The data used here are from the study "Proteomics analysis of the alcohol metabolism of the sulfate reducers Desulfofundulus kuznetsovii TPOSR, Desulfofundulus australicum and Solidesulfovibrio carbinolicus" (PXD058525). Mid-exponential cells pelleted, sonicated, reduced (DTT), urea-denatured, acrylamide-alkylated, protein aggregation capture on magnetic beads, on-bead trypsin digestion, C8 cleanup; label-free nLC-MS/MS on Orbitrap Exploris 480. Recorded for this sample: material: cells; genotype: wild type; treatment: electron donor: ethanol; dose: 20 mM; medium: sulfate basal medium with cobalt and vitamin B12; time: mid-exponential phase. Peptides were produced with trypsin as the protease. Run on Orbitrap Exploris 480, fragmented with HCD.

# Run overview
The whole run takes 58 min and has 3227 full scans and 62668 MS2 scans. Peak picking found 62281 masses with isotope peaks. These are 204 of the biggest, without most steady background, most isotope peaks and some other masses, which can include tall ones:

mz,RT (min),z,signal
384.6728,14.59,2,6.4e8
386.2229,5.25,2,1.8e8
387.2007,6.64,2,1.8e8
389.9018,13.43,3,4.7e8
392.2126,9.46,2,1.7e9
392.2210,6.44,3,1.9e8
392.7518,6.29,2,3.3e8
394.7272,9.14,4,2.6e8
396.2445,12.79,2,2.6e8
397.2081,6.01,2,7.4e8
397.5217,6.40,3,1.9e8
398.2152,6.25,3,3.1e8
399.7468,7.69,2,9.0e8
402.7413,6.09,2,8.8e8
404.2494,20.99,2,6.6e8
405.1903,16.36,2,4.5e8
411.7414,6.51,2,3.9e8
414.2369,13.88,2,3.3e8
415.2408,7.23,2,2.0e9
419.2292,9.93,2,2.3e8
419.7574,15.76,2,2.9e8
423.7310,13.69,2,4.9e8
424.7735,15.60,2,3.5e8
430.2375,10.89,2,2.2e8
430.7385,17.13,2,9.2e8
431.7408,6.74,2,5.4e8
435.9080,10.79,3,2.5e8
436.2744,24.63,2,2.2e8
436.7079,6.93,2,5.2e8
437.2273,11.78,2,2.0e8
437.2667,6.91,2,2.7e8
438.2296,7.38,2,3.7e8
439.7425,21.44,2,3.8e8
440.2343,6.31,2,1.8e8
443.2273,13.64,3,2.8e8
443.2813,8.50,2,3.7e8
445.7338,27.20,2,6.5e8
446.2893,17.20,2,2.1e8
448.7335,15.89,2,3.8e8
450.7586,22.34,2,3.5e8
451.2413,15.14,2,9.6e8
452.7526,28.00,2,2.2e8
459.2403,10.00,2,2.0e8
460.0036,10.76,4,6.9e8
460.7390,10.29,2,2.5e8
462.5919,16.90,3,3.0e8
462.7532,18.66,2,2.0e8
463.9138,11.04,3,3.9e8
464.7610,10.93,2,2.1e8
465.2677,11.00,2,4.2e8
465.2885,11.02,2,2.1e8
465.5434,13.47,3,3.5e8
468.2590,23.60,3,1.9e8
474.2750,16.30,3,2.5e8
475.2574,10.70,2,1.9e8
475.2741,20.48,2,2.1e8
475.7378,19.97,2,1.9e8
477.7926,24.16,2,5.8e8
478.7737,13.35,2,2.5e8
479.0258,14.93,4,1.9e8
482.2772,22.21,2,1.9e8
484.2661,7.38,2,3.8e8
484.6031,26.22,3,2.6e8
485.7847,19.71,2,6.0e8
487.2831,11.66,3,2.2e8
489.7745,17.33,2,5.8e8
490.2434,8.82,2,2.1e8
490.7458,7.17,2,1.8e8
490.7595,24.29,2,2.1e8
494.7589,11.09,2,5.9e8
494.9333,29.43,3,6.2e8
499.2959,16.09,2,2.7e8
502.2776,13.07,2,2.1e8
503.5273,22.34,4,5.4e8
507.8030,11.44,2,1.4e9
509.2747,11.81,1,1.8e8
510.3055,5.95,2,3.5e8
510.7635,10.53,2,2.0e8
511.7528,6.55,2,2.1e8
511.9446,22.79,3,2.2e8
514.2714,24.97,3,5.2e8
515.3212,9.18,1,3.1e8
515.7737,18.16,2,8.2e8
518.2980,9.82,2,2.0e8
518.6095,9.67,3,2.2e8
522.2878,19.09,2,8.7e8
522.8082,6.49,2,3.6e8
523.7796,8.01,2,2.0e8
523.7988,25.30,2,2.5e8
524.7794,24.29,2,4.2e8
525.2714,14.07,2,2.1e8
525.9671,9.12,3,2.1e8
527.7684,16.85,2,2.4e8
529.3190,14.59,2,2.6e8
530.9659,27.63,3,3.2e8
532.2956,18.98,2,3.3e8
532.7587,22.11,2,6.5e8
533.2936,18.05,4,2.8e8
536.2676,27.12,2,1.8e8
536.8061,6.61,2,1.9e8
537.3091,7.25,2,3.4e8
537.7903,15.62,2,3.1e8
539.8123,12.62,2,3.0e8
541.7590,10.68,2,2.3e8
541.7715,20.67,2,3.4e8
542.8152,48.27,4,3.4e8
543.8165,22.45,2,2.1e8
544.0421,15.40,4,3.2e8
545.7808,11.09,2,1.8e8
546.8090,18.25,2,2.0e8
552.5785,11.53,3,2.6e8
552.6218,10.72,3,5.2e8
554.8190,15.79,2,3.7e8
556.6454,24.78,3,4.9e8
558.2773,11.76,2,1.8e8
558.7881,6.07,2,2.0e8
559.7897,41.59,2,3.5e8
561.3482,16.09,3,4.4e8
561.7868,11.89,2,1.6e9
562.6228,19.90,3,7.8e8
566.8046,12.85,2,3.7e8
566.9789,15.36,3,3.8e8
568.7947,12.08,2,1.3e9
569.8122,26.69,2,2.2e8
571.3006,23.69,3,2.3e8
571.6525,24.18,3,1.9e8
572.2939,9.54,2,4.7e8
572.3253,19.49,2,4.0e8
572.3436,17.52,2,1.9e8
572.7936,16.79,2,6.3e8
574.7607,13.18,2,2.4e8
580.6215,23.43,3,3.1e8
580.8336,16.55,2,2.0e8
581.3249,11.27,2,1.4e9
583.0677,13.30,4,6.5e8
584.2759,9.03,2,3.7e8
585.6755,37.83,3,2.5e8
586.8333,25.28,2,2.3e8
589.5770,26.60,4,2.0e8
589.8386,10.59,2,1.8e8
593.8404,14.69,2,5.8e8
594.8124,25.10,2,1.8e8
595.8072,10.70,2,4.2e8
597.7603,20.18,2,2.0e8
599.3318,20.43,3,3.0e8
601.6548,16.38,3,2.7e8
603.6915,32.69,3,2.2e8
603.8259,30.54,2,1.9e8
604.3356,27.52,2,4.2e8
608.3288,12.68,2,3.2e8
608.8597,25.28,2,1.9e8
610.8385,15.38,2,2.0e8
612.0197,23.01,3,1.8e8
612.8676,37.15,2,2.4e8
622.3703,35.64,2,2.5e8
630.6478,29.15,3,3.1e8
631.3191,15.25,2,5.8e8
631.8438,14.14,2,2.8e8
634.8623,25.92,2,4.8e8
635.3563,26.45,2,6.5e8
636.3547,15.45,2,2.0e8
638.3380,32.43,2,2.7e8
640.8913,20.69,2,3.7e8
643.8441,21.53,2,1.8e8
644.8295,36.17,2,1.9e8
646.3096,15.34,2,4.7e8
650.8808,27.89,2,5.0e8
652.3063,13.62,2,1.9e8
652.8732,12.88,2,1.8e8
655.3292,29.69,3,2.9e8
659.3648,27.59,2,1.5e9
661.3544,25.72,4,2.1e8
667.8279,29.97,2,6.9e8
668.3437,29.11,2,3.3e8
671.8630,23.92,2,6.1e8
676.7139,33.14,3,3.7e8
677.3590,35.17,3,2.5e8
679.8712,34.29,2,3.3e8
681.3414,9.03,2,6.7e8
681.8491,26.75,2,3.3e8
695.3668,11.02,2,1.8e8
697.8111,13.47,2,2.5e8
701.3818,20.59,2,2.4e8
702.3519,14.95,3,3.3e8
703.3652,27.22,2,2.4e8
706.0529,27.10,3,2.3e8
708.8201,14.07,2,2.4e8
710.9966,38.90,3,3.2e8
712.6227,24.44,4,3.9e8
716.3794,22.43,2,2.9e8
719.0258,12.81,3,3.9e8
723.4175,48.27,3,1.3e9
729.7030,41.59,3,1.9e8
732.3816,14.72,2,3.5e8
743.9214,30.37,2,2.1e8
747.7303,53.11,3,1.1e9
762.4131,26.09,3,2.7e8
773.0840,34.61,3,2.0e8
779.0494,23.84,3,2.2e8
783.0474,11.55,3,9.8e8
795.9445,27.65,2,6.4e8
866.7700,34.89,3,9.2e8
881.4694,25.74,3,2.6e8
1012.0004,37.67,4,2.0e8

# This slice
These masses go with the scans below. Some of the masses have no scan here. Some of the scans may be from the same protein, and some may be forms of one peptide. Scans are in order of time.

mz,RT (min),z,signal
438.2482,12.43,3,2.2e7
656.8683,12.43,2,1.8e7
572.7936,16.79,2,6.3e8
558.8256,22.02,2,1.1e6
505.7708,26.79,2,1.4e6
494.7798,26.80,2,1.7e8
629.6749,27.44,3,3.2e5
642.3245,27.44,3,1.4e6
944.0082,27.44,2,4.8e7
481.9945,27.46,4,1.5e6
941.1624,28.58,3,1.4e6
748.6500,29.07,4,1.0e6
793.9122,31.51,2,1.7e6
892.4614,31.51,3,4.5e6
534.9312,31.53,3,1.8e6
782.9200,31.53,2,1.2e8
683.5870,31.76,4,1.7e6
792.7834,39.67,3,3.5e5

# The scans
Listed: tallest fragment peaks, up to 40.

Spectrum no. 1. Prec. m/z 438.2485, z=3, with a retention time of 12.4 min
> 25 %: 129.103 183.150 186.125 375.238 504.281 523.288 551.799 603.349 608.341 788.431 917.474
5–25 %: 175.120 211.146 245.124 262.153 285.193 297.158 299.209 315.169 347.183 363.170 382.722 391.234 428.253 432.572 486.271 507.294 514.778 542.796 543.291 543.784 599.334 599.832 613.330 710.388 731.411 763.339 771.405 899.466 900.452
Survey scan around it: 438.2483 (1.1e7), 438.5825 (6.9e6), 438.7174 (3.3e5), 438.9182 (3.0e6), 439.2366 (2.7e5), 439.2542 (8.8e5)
Sequence: PLGKEGQVELSR (very high, 99%)
Protein: Aldehyde ferredoxin oxidoreductase (C3Y92_00790, A0A4V0YQC8, Solidesulfovibrio carbinolicus)
Matched peaks: 175.120 (y1); 262.153 (y2); 375.238 (y3); 504.281 (y4); 603.349 (y5); 731.411 (y6); 788.431 (y7); 917.474 (y8); 523.288 (y9++); 551.799 (y10++); 608.341 (y11++); 211.146 (b2); 710.388 (b7); 245.124 (y2-NH3); 486.271 (y4-H2O); 771.405 (y7-NH3); 899.466 (y8-H2O); 900.452 (y8-NH3); 514.778 (y9-NH3++); 542.796 (y10-H2O++); 543.291 (y10-NH3++); 599.334 (y11-H2O++); 599.832 (y11-NH3++); 507.294 (b5-H2O); 347.183 (b7-NH3++); 183.150 (a2); 432.572 (p-NH3+++); 186.125 (internal-GK); 297.158 (internal-GKE-H2O); 299.209 (internal-LGK); 315.169 (internal-GKE); 428.253 (internal-LGKE)

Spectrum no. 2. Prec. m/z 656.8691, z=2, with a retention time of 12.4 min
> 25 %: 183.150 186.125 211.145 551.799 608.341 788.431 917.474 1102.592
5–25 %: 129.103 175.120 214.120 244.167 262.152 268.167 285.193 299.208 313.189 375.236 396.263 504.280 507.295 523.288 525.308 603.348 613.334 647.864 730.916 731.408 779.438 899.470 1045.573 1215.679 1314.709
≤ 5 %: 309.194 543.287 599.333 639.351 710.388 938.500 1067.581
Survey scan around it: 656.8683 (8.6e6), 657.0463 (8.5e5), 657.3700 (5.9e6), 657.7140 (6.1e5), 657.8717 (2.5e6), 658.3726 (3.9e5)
The same neutral mass as scan 1, at another charge and at about the same time. Recurring here: that scan's y4, y5, y6, y7, y8, y9++, y10++ and y11++.
Sequence: PLGKEGQVELSR (very high, 99%)
Protein: Aldehyde ferredoxin oxidoreductase (C3Y92_00790, A0A4V0YQC8, Solidesulfovibrio carbinolicus)
Matched peaks: 175.120 (y1); 262.152 (y2); 375.236 (y3); 504.280 (y4); 603.348 (y5); 731.408 (y6); 788.431 (y7); 917.474 (y8); 1045.573 (y9); 523.288 (y9++); 1102.592 (y10); 551.799 (y10++); 1215.679 (y11); 608.341 (y11++); 211.145 (b2); 268.167 (b3); 396.263 (b4); 525.308 (b5); 710.388 (b7); 938.500 (b9); 899.470 (y8-H2O); 543.287 (y10-NH3++); 599.333 (y11-H2O++); 507.295 (b5-H2O); 183.150 (a2); 647.864 (p-H2O++); 186.125 (internal-GK); 299.208 (internal-LGK)

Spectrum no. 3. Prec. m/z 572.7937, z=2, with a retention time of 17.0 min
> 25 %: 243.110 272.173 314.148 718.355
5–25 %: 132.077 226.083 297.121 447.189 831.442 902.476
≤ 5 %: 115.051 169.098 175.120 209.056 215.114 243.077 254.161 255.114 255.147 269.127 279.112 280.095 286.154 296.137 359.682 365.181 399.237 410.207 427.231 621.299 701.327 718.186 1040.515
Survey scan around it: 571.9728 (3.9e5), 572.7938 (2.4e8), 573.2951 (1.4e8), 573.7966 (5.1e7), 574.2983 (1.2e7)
Sequence: NQAIPAYDPR (very high, 99%)
Protein: Aldehyde ferredoxin oxidoreductase (C3Y92_00790, A0A4V0YQC8, Solidesulfovibrio carbinolicus)
Matched peaks: 175.120 (y1); 272.173 (y2); 621.299 (y5); 718.355 (y6); 359.682 (y6++); 831.442 (y7); 902.476 (y8); 243.110 (b2); 314.148 (b3); 427.231 (b4); 254.161 (y2-H2O); 255.147 (y2-NH3); 701.327 (y6-NH3); 226.083 (b2-NH3); 296.137 (b3-H2O); 297.121 (b3-NH3); 410.207 (b4-NH3); 215.114 (a2); 286.154 (a3); 399.237 (a4); 169.098 (internal-PA); 447.189 (internal-PAYD)

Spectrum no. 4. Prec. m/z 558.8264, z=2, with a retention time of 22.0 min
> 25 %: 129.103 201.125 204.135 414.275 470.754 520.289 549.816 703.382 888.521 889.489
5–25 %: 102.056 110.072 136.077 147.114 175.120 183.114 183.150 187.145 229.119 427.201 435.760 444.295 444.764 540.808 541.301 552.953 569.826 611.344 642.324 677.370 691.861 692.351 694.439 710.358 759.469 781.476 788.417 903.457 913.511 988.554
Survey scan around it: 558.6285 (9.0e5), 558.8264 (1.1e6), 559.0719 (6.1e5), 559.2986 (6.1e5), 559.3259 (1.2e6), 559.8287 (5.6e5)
Sequence: KVGGFVDPLGK (very high, 99%)
Protein: Aldehyde ferredoxin oxidoreductase (C3Y92_00790, A0A4V0YQC8, Solidesulfovibrio carbinolicus)
Matched peaks: 147.114 (y1); 204.135 (y2); 414.275 (y4); 889.489 (y9); 988.554 (y10); 703.382 (b7); 913.511 (b9); 129.103 (y1-H2O); 611.344 (y6-NH3); 549.816 (p-H2O++)

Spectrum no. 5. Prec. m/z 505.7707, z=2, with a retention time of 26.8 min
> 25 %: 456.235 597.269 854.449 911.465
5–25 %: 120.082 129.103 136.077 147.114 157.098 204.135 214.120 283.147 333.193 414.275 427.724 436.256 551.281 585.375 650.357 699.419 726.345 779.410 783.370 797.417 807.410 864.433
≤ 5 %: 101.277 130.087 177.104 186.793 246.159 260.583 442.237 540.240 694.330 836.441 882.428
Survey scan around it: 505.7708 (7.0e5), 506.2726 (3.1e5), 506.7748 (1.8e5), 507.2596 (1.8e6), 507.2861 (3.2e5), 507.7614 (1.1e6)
Compared with scan 4, the neutral mass is about 106.11 Da lighter. The peaks in common include that scan's y1, y2 and y4. Moved by the same mass: that scan's b7 to 597.269 (b6 here), b9 to 807.410 (b8 here).
Sequence: VGGFVDPLGK and a sodium ion in place of a proton (+21.982 Da), position not fixed by the fragments (high, 90%)
Protein: Aldehyde ferredoxin oxidoreductase (C3Y92_00790, A0A4V0YQC8, Solidesulfovibrio carbinolicus)
Matched peaks: 147.114 (y1); 204.135 (y2); 414.275 (y4); 551.281 (y5); 650.357 (y6); 797.417 (y7); 854.449 (y8); 427.724 (y8++); 911.465 (y9); 456.235 (y9++); 157.098 (b2); 214.120 (b3); 597.269 (b6); 694.330 (b7); 807.410 (b8); 864.433 (b9); 130.087 (y1-NH3); 779.410 (y7-H2O); 836.441 (y8-H2O); 442.237 (b5-H2O); 129.103 (a2); 120.082 (Imm-F)

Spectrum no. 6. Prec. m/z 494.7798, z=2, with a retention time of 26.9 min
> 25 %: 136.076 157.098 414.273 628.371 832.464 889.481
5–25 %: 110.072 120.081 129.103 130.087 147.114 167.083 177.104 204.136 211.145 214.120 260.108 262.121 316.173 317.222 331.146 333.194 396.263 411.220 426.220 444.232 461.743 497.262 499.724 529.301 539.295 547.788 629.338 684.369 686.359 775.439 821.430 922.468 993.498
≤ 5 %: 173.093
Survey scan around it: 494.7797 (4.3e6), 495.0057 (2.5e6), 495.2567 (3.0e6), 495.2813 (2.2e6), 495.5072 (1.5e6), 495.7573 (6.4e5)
Relative to scan 5, this peptide measures about 21.98 Da lighter. Shared peaks include scan 5's b2, b3, y1, y2 and y4. Moved by the same mass: that scan's y5 to 529.301, y6 to 628.371, y7 to 775.439, y8 to 832.464, y9 to 889.481.
Sequence: VGGFVDPLGK (very high, 99%)
Protein: Aldehyde ferredoxin oxidoreductase (C3Y92_00790, A0A4V0YQC8, Solidesulfovibrio carbinolicus)
Matched peaks: 147.114 (y1); 204.136 (y2); 317.222 (y3); 414.273 (y4); 529.301 (y5); 628.371 (y6); 775.439 (y7); 832.464 (y8); 889.481 (y9); 157.098 (b2); 214.120 (b3); 130.087 (y1-NH3); 396.263 (y4-H2O); 129.103 (a2); 211.145 (internal-PL); 262.121 (internal-GGF); 120.081 (Imm-F)
Likely also present: QMALLYYTATHSAEHLK/4 at m/z 495.01, with 260.108 (b2); 331.146 (b3); 444.232 (b4); 684.369 (y6); 821.430 (y7)

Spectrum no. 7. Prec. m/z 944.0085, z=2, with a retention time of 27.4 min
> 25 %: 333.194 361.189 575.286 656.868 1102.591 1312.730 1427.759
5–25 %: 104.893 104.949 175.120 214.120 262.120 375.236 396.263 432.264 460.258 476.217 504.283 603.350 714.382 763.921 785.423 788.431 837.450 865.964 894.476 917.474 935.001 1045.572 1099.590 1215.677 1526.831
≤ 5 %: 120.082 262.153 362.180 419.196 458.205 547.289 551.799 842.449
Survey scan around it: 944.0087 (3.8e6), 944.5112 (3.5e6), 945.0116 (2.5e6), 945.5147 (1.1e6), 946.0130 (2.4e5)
Compared with scan 1, the neutral mass is about 574.28 Da heavier. Shared peaks include that scan's y1, y2, y3, y4, y5, y7, y8 and y10++. Shifted by that mass: that scan's b2 to 785.423 (b8 here).
Sequence: VGGFVDPLGKEGQVELSR (very high, 99%)
Protein: Aldehyde ferredoxin oxidoreductase (C3Y92_00790, A0A4V0YQC8, Solidesulfovibrio carbinolicus)
Matched peaks: 175.120 (y1); 262.153 (y2); 375.236 (y3); 504.283 (y4); 603.350 (y5); 788.431 (y7); 917.474 (y8); 1045.572 (y9); 1102.591 (y10); 551.799 (y10++); 1215.677 (y11); 1312.730 (y12); 656.868 (y12++); 1427.759 (y13); 714.382 (y13++); 1526.831 (y14); 763.921 (y14++); 837.450 (y15++); 865.964 (y16++); 894.476 (y17++); 214.120 (b3); 361.189 (b4); 460.258 (b5); 575.286 (b6); 785.423 (b8); 842.449 (b9); 1099.590 (b11); 333.194 (a4); 432.264 (a5); 547.289 (a6); 935.001 (p-H2O++); 262.120 (internal-GGF); 396.263 (internal-PLGK); 419.196 (internal-GFVD); 120.082 (Imm-F)

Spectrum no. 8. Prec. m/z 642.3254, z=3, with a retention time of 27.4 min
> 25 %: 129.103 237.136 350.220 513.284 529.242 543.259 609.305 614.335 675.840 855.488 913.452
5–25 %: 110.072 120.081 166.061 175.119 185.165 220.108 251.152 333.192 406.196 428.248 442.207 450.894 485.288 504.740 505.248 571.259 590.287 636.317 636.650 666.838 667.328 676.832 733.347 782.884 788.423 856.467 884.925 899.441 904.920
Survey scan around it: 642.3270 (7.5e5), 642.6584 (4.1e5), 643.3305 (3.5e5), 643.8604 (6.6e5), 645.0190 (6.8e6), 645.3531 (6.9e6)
Sequence: VGGFVDPLGKEGQVELSR, carrying a calcium ion in place of two protons (+37.947 Da) at an undetermined site (low, 40%)
Protein: Aldehyde ferredoxin oxidoreductase (C3Y92_00790, A0A4V0YQC8, Solidesulfovibrio carbinolicus), if the peptide is right
Matched peaks: 175.119 (y1); 788.423 (y7); 675.840 (y12++); 733.347 (y13++); 782.884 (y14++); 884.925 (y16++); 590.287 (y16+++); 913.452 (y17++); 666.838 (y12-H2O++); 667.328 (y12-NH3++); 904.920 (y17-NH3++); 129.103 (a2); 636.317 (p-H2O+++); 636.650 (p-NH3+++); 120.081 (Imm-F)

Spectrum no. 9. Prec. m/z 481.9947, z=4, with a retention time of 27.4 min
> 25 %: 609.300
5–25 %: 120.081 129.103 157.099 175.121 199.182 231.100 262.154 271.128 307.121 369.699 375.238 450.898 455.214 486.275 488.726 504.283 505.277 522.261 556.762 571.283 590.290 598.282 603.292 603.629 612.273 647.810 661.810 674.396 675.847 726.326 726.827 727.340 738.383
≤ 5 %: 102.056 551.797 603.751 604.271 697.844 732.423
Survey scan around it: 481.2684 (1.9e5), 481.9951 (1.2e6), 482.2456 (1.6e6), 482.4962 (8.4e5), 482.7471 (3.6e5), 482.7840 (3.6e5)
Sequence: unassigned

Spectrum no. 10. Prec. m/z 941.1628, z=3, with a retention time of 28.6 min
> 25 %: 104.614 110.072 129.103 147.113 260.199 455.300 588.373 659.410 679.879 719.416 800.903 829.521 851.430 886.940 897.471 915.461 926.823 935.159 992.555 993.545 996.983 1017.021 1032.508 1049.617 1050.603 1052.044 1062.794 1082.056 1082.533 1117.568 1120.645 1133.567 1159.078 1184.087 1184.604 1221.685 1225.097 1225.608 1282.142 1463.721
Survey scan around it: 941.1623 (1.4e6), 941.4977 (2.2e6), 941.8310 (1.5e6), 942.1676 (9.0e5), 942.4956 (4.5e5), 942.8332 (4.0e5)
Sequence: KGVGLTYATTPMGADHTAGYAVATNILK (very high, 99%)
Protein: Aldehyde ferredoxin oxidoreductase (C3Y92_00790, A0A4V0YQC8, Solidesulfovibrio carbinolicus)
Matched peaks: 147.113 (y1); 260.199 (y2); 588.373 (y5); 659.410 (y6); 829.521 (y8); 1049.617 (y10); 1120.645 (y11); 1221.685 (y12); 679.879 (y13++); 1052.044 (y21++); 1133.567 (y22++); 1184.087 (y23++); 455.300 (b5); 719.416 (b7); 992.555 (b10); 1463.721 (b15); 800.903 (b16++); 851.430 (b17++); 886.940 (b18++); 915.461 (b19++); 996.983 (b20++); 1032.508 (b21++); 1082.056 (b22++); 1117.568 (b23++); 1225.097 (b25++); 129.103 (y1-H2O); 1159.078 (b24-H2O++); 935.159 (p-H2O+++); 110.072 (Imm-H); 1225.608 (b25++ isotope)

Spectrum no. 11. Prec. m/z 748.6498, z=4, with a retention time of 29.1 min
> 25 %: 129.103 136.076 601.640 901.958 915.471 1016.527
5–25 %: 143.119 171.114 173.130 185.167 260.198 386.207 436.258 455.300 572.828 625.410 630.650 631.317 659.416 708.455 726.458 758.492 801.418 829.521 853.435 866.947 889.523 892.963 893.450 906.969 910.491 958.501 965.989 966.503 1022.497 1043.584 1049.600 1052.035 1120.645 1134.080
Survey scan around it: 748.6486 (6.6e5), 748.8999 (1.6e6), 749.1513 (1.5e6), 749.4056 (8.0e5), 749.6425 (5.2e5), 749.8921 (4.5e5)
Against scan 10, the neutral mass is about 170.10 Da heavier. The peaks in common include scan 10's y2, y6, y8, y10, y11 and y21++. Shifted by that mass: that scan's b5 to 625.410 (b7 here), b7 to 889.523 (b9 here), y5 to 758.492 (y7 here).
Sequence: AVKGVGLTYATTPMGADHTAGYAVATNILK (very high, 99%)
Protein: Aldehyde ferredoxin oxidoreductase (C3Y92_00790, A0A4V0YQC8, Solidesulfovibrio carbinolicus)
Matched peaks: 260.198 (y2); 659.416 (y6); 758.492 (y7); 829.521 (y8); 1049.600 (y10); 1120.645 (y11); 801.418 (y16++); 866.947 (y17++); 915.471 (y18++); 965.989 (y19++); 1016.527 (y20++); 1052.035 (y21++); 171.114 (b2); 455.300 (b5); 625.410 (b7); 726.458 (b8); 889.523 (b9); 129.103 (y1-H2O); 906.969 (y18-NH3++); 708.455 (b8-H2O); 436.258 (b9-H2O++); 1043.584 (b11-H2O); 572.828 (b12-H2O++); 143.119 (a2); 386.207 (internal-VATN); 136.076 (Imm-Y)

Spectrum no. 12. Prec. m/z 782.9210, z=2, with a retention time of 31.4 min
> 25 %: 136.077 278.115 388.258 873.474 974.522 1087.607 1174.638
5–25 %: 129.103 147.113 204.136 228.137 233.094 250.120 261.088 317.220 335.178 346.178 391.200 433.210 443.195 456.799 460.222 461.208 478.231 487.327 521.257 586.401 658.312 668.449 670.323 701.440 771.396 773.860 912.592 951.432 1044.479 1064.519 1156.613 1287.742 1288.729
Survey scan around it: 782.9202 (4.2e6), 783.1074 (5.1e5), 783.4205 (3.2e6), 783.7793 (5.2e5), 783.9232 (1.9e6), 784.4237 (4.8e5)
Sequence: YNLSLTGDDVVALGK (very high, 99%)
Protein: Aldehyde ferredoxin oxidoreductase (C3Y92_00790, A0A4V0YQC8, Solidesulfovibrio carbinolicus)
Matched peaks: 147.113 (y1); 204.136 (y2); 317.220 (y3); 388.258 (y4); 487.327 (y5); 586.401 (y6); 873.474 (y9); 974.522 (y10); 1087.607 (y11); 1174.638 (y12); 278.115 (b2); 391.200 (b3); 478.231 (b4); 129.103 (y1-H2O); 261.088 (b2-NH3); 460.222 (b4-H2O); 461.208 (b4-NH3); 250.120 (a2); 228.137 (internal-NL); 136.077 (Imm-Y)

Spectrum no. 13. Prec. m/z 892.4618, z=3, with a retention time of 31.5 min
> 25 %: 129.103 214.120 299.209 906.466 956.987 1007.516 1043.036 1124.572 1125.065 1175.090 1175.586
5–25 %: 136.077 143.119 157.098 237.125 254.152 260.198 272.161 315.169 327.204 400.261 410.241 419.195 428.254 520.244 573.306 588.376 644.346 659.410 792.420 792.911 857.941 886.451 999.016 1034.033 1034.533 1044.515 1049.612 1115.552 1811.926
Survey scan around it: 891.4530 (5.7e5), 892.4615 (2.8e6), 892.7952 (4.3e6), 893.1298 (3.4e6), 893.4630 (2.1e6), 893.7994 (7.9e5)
Sequence: GVGLTYATTPMGADHT[Dehydrated]AGYAVATNILK (low, 45%) or GVGLTYATTPMGAD[Dehydrated]HTAGYAVATNILK (low, 40%)
The peaks do not settle the modification site.
Protein: Aldehyde ferredoxin oxidoreductase (C3Y92_00790, A0A4V0YQC8, Solidesulfovibrio carbinolicus)
Matched peaks (first sequence): 260.198 (y2); 588.376 (y5); 659.410 (y6); 1049.612 (y10); 792.420 (y16++); 857.941 (y17++); 1811.926 (y18); 906.466 (y18++); 956.987 (y19++); 1007.516 (y20++); 1043.036 (y21++); 1124.572 (y22++); 1175.090 (y23++); 157.098 (b2); 214.120 (b3); 327.204 (b4); 428.254 (b5); 1044.515 (b22++); 999.016 (y20-NH3++); 1034.033 (y21-H2O++); 1034.533 (y21-NH3++); 1115.552 (y22-H2O++); 410.241 (b5-H2O); 573.306 (b6-H2O); 644.346 (b7-H2O); 129.103 (a2); 299.209 (a4); 400.261 (a5); 886.451 (p-H2O+++); 254.152 (internal-GLT-H2O); 272.161 (internal-GLT); 136.077 (Imm-Y); 1125.065 (y22++ isotope); 1175.586 (y23++ isotope)

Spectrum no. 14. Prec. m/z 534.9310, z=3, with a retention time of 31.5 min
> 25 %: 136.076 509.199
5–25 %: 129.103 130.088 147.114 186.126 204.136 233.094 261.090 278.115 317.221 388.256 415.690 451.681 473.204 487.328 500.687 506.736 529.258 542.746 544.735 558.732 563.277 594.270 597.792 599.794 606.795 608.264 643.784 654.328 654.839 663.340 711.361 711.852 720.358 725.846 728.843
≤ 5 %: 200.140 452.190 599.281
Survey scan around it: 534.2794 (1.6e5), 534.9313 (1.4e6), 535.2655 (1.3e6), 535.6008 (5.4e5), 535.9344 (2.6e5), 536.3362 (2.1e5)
Compared with scan 12, the neutral mass is about 37.94 Da heavier. Shared peaks include scan 12's b2, y1, y2, y3, y4 and y5.
Sequence: YNLSLTGDDVVALGK and a calcium ion in place of two protons (+37.947 Da), position not fixed by the fragments (high, 90%)
Protein: Aldehyde ferredoxin oxidoreductase (C3Y92_00790, A0A4V0YQC8, Solidesulfovibrio carbinolicus)
Matched peaks: 147.114 (y1); 204.136 (y2); 317.221 (y3); 388.256 (y4); 487.328 (y5); 506.736 (y10++); 563.277 (y11++); 606.795 (y12++); 663.340 (y13++); 720.358 (y14++); 278.115 (b2); 129.103 (y1-H2O); 130.088 (y1-NH3); 186.126 (y2-H2O); 597.792 (y12-H2O++); 654.328 (y13-H2O++); 654.839 (y13-NH3++); 711.361 (y14-H2O++); 711.852 (y14-NH3++); 261.090 (b2-NH3); 529.258 (p-NH3+++); 136.076 (Imm-Y)

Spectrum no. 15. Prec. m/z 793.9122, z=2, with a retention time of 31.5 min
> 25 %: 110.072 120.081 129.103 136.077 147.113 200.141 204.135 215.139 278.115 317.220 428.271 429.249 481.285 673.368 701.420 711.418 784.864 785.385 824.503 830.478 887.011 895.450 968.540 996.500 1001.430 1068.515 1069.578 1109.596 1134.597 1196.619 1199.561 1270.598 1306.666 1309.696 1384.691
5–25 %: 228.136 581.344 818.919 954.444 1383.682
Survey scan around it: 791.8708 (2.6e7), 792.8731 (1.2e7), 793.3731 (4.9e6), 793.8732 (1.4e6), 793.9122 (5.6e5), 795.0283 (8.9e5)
Relative to scan 12, the neutral mass is about 21.98 Da heavier. Shared peaks include that scan's b2, y1, y2 and y3. Shifted by that mass: scan 12's y9 to 895.450, y10 to 996.500, y12 to 1196.619.
Sequence: YNLSLTGDDVVALGK, carrying a sodium ion in place of a proton (+21.982 Da) at an undetermined site (high, 90%)
Protein: Aldehyde ferredoxin oxidoreductase (C3Y92_00790, A0A4V0YQC8, Solidesulfovibrio carbinolicus)
Matched peaks: 147.113 (y1); 204.135 (y2); 317.220 (y3); 701.420 (y7); 895.450 (y9); 996.500 (y10); 1196.619 (y12); 1309.696 (y13); 278.115 (b2); 1001.430 (b9); 1199.561 (b11); 1270.598 (b12); 1383.682 (b13); 129.103 (y1-H2O); 200.141 (internal-NL-CO); 215.139 (internal-LT); 228.136 (internal-NL); 136.077 (Imm-Y); 1384.691 (b13 isotope)

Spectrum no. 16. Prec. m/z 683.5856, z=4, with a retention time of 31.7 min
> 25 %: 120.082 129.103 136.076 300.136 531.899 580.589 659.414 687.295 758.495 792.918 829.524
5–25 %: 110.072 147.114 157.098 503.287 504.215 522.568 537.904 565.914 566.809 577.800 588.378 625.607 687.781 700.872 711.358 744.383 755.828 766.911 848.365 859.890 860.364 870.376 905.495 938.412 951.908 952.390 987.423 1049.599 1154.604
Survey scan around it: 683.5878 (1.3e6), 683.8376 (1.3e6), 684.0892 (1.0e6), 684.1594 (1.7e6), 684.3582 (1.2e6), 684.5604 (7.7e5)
Sequence: GVGLTYATTPMGADHTAGYAVATNILK + a calcium ion in place of two protons (+37.947 Da) (site open) (low, 40%)
Protein: Aldehyde ferredoxin oxidoreductase (C3Y92_00790, A0A4V0YQC8, Solidesulfovibrio carbinolicus), if the peptide is right
Matched peaks: 147.114 (y1); 588.378 (y5); 659.414 (y6); 758.495 (y7); 829.524 (y8); 1049.599 (y10); 157.098 (b2); 755.828 (b15++); 870.376 (b18++); 951.908 (b19++); 987.423 (b20++); 129.103 (a2); 110.072 (Imm-H); 136.076 (Imm-Y)

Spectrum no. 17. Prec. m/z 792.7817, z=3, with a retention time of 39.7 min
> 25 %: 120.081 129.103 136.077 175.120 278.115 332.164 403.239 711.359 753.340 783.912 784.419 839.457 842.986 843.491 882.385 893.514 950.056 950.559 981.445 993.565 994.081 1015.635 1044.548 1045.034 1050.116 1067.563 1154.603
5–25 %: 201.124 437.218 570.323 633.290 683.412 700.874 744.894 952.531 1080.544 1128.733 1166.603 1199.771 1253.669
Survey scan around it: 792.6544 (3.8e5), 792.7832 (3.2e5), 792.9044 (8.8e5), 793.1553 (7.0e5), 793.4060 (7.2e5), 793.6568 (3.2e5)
Relative to scan 14, the neutral mass is about 773.55 Da heavier. Shared peaks include that scan's b2. Moved by the same mass, divided by the ion's charge: that scan's y10++ to 893.514 (y17++ here), y11++ to 950.056 (y18++ here), y12++ to 993.565 (y19++ here), y13++ to 1050.116 (y20++ here).
Sequence: YNLSLTGDDVVALGKTILKAER (high, 90%)
Protein: Aldehyde ferredoxin oxidoreductase (C3Y92_00790, A0A4V0YQC8, Solidesulfovibrio carbinolicus)
Matched peaks: 175.120 (y1); 1015.635 (y9); 842.986 (y16++); 893.514 (y17++); 950.056 (y18++); 993.565 (y19++); 1050.116 (y20++); 278.115 (b2); 136.077 (Imm-Y); 843.491 (y16++ isotope); 950.559 (y18++ isotope)
Likely also present: VGKEGVITVEEAKGMETTLDVVEGMQFDR/4 at m/z 792.65, with 437.218 (y3); 683.412 (b7); 753.340 (y6); 882.385 (y7)

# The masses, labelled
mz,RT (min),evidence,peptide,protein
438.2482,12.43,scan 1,PLGKEGQVELSR,Aldehyde ferredoxin oxidoreductase (A0A4V0YQC8)
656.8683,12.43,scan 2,PLGKEGQVELSR,Aldehyde ferredoxin oxidoreductase (A0A4V0YQC8)
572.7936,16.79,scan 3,NQAIPAYDPR,Aldehyde ferredoxin oxidoreductase (A0A4V0YQC8)
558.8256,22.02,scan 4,KVGGFVDPLGK,Aldehyde ferredoxin oxidoreductase (A0A4V0YQC8)
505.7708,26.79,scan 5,"VGGFVDPLGK and a sodium ion in place of a proton (+21.982 Da), position not fixed by the fragments",Aldehyde ferredoxin oxidoreductase (A0A4V0YQC8)
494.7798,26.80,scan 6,VGGFVDPLGK,Aldehyde ferredoxin oxidoreductase (A0A4V0YQC8)
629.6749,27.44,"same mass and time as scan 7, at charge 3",VGGFVDPLGKEGQVELSR,Aldehyde ferredoxin oxidoreductase (A0A4V0YQC8)
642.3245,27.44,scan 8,VGGFVDPLGKEGQVELSR with a calcium ion in place of two protons (+37.947 Da); the site is not settled (only a guess),"Aldehyde ferredoxin oxidoreductase (A0A4V0YQC8), if the peptide is right"
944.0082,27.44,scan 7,VGGFVDPLGKEGQVELSR,Aldehyde ferredoxin oxidoreductase (A0A4V0YQC8)
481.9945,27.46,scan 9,no label,-
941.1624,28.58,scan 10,KGVGLTYATTPMGADHTAGYAVATNILK,Aldehyde ferredoxin oxidoreductase (A0A4V0YQC8)
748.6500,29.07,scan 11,AVKGVGLTYATTPMGADHTAGYAVATNILK,Aldehyde ferredoxin oxidoreductase (A0A4V0YQC8)
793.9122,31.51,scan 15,YNLSLTGDDVVALGK + a sodium ion in place of a proton (+21.982 Da) (site open),Aldehyde ferredoxin oxidoreductase (A0A4V0YQC8)
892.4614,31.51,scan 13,GVGLTYATTPMGADHT[Dehydrated]AGYAVATNILK (site uncertain),Aldehyde ferredoxin oxidoreductase (A0A4V0YQC8)
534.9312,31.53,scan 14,"YNLSLTGDDVVALGK, carrying a calcium ion in place of two protons (+37.947 Da) at an undetermined site",Aldehyde ferredoxin oxidoreductase (A0A4V0YQC8)
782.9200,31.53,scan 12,YNLSLTGDDVVALGK,Aldehyde ferredoxin oxidoreductase (A0A4V0YQC8)
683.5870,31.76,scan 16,GVGLTYATTPMGADHTAGYAVATNILK with a calcium ion in place of two protons (+37.947 Da) (unlocalised) (only a guess),"Aldehyde ferredoxin oxidoreductase (A0A4V0YQC8), if the peptide is right"
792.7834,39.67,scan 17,YNLSLTGDDVVALGKTILKAER,Aldehyde ferredoxin oxidoreductase (A0A4V0YQC8)

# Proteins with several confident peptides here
- Scans 1, 2, 3, 4, 5, 6, 7, 10, 11, 12, 13, 14, 15 and 17: 10 peptides of Aldehyde ferredoxin oxidoreductase (C3Y92_00790, A0A4V0YQC8, Solidesulfovibrio carbinolicus). These scans cover residues 414-471 and 511-532 of its 575 residues. Scans 8 and 16 may belong here too.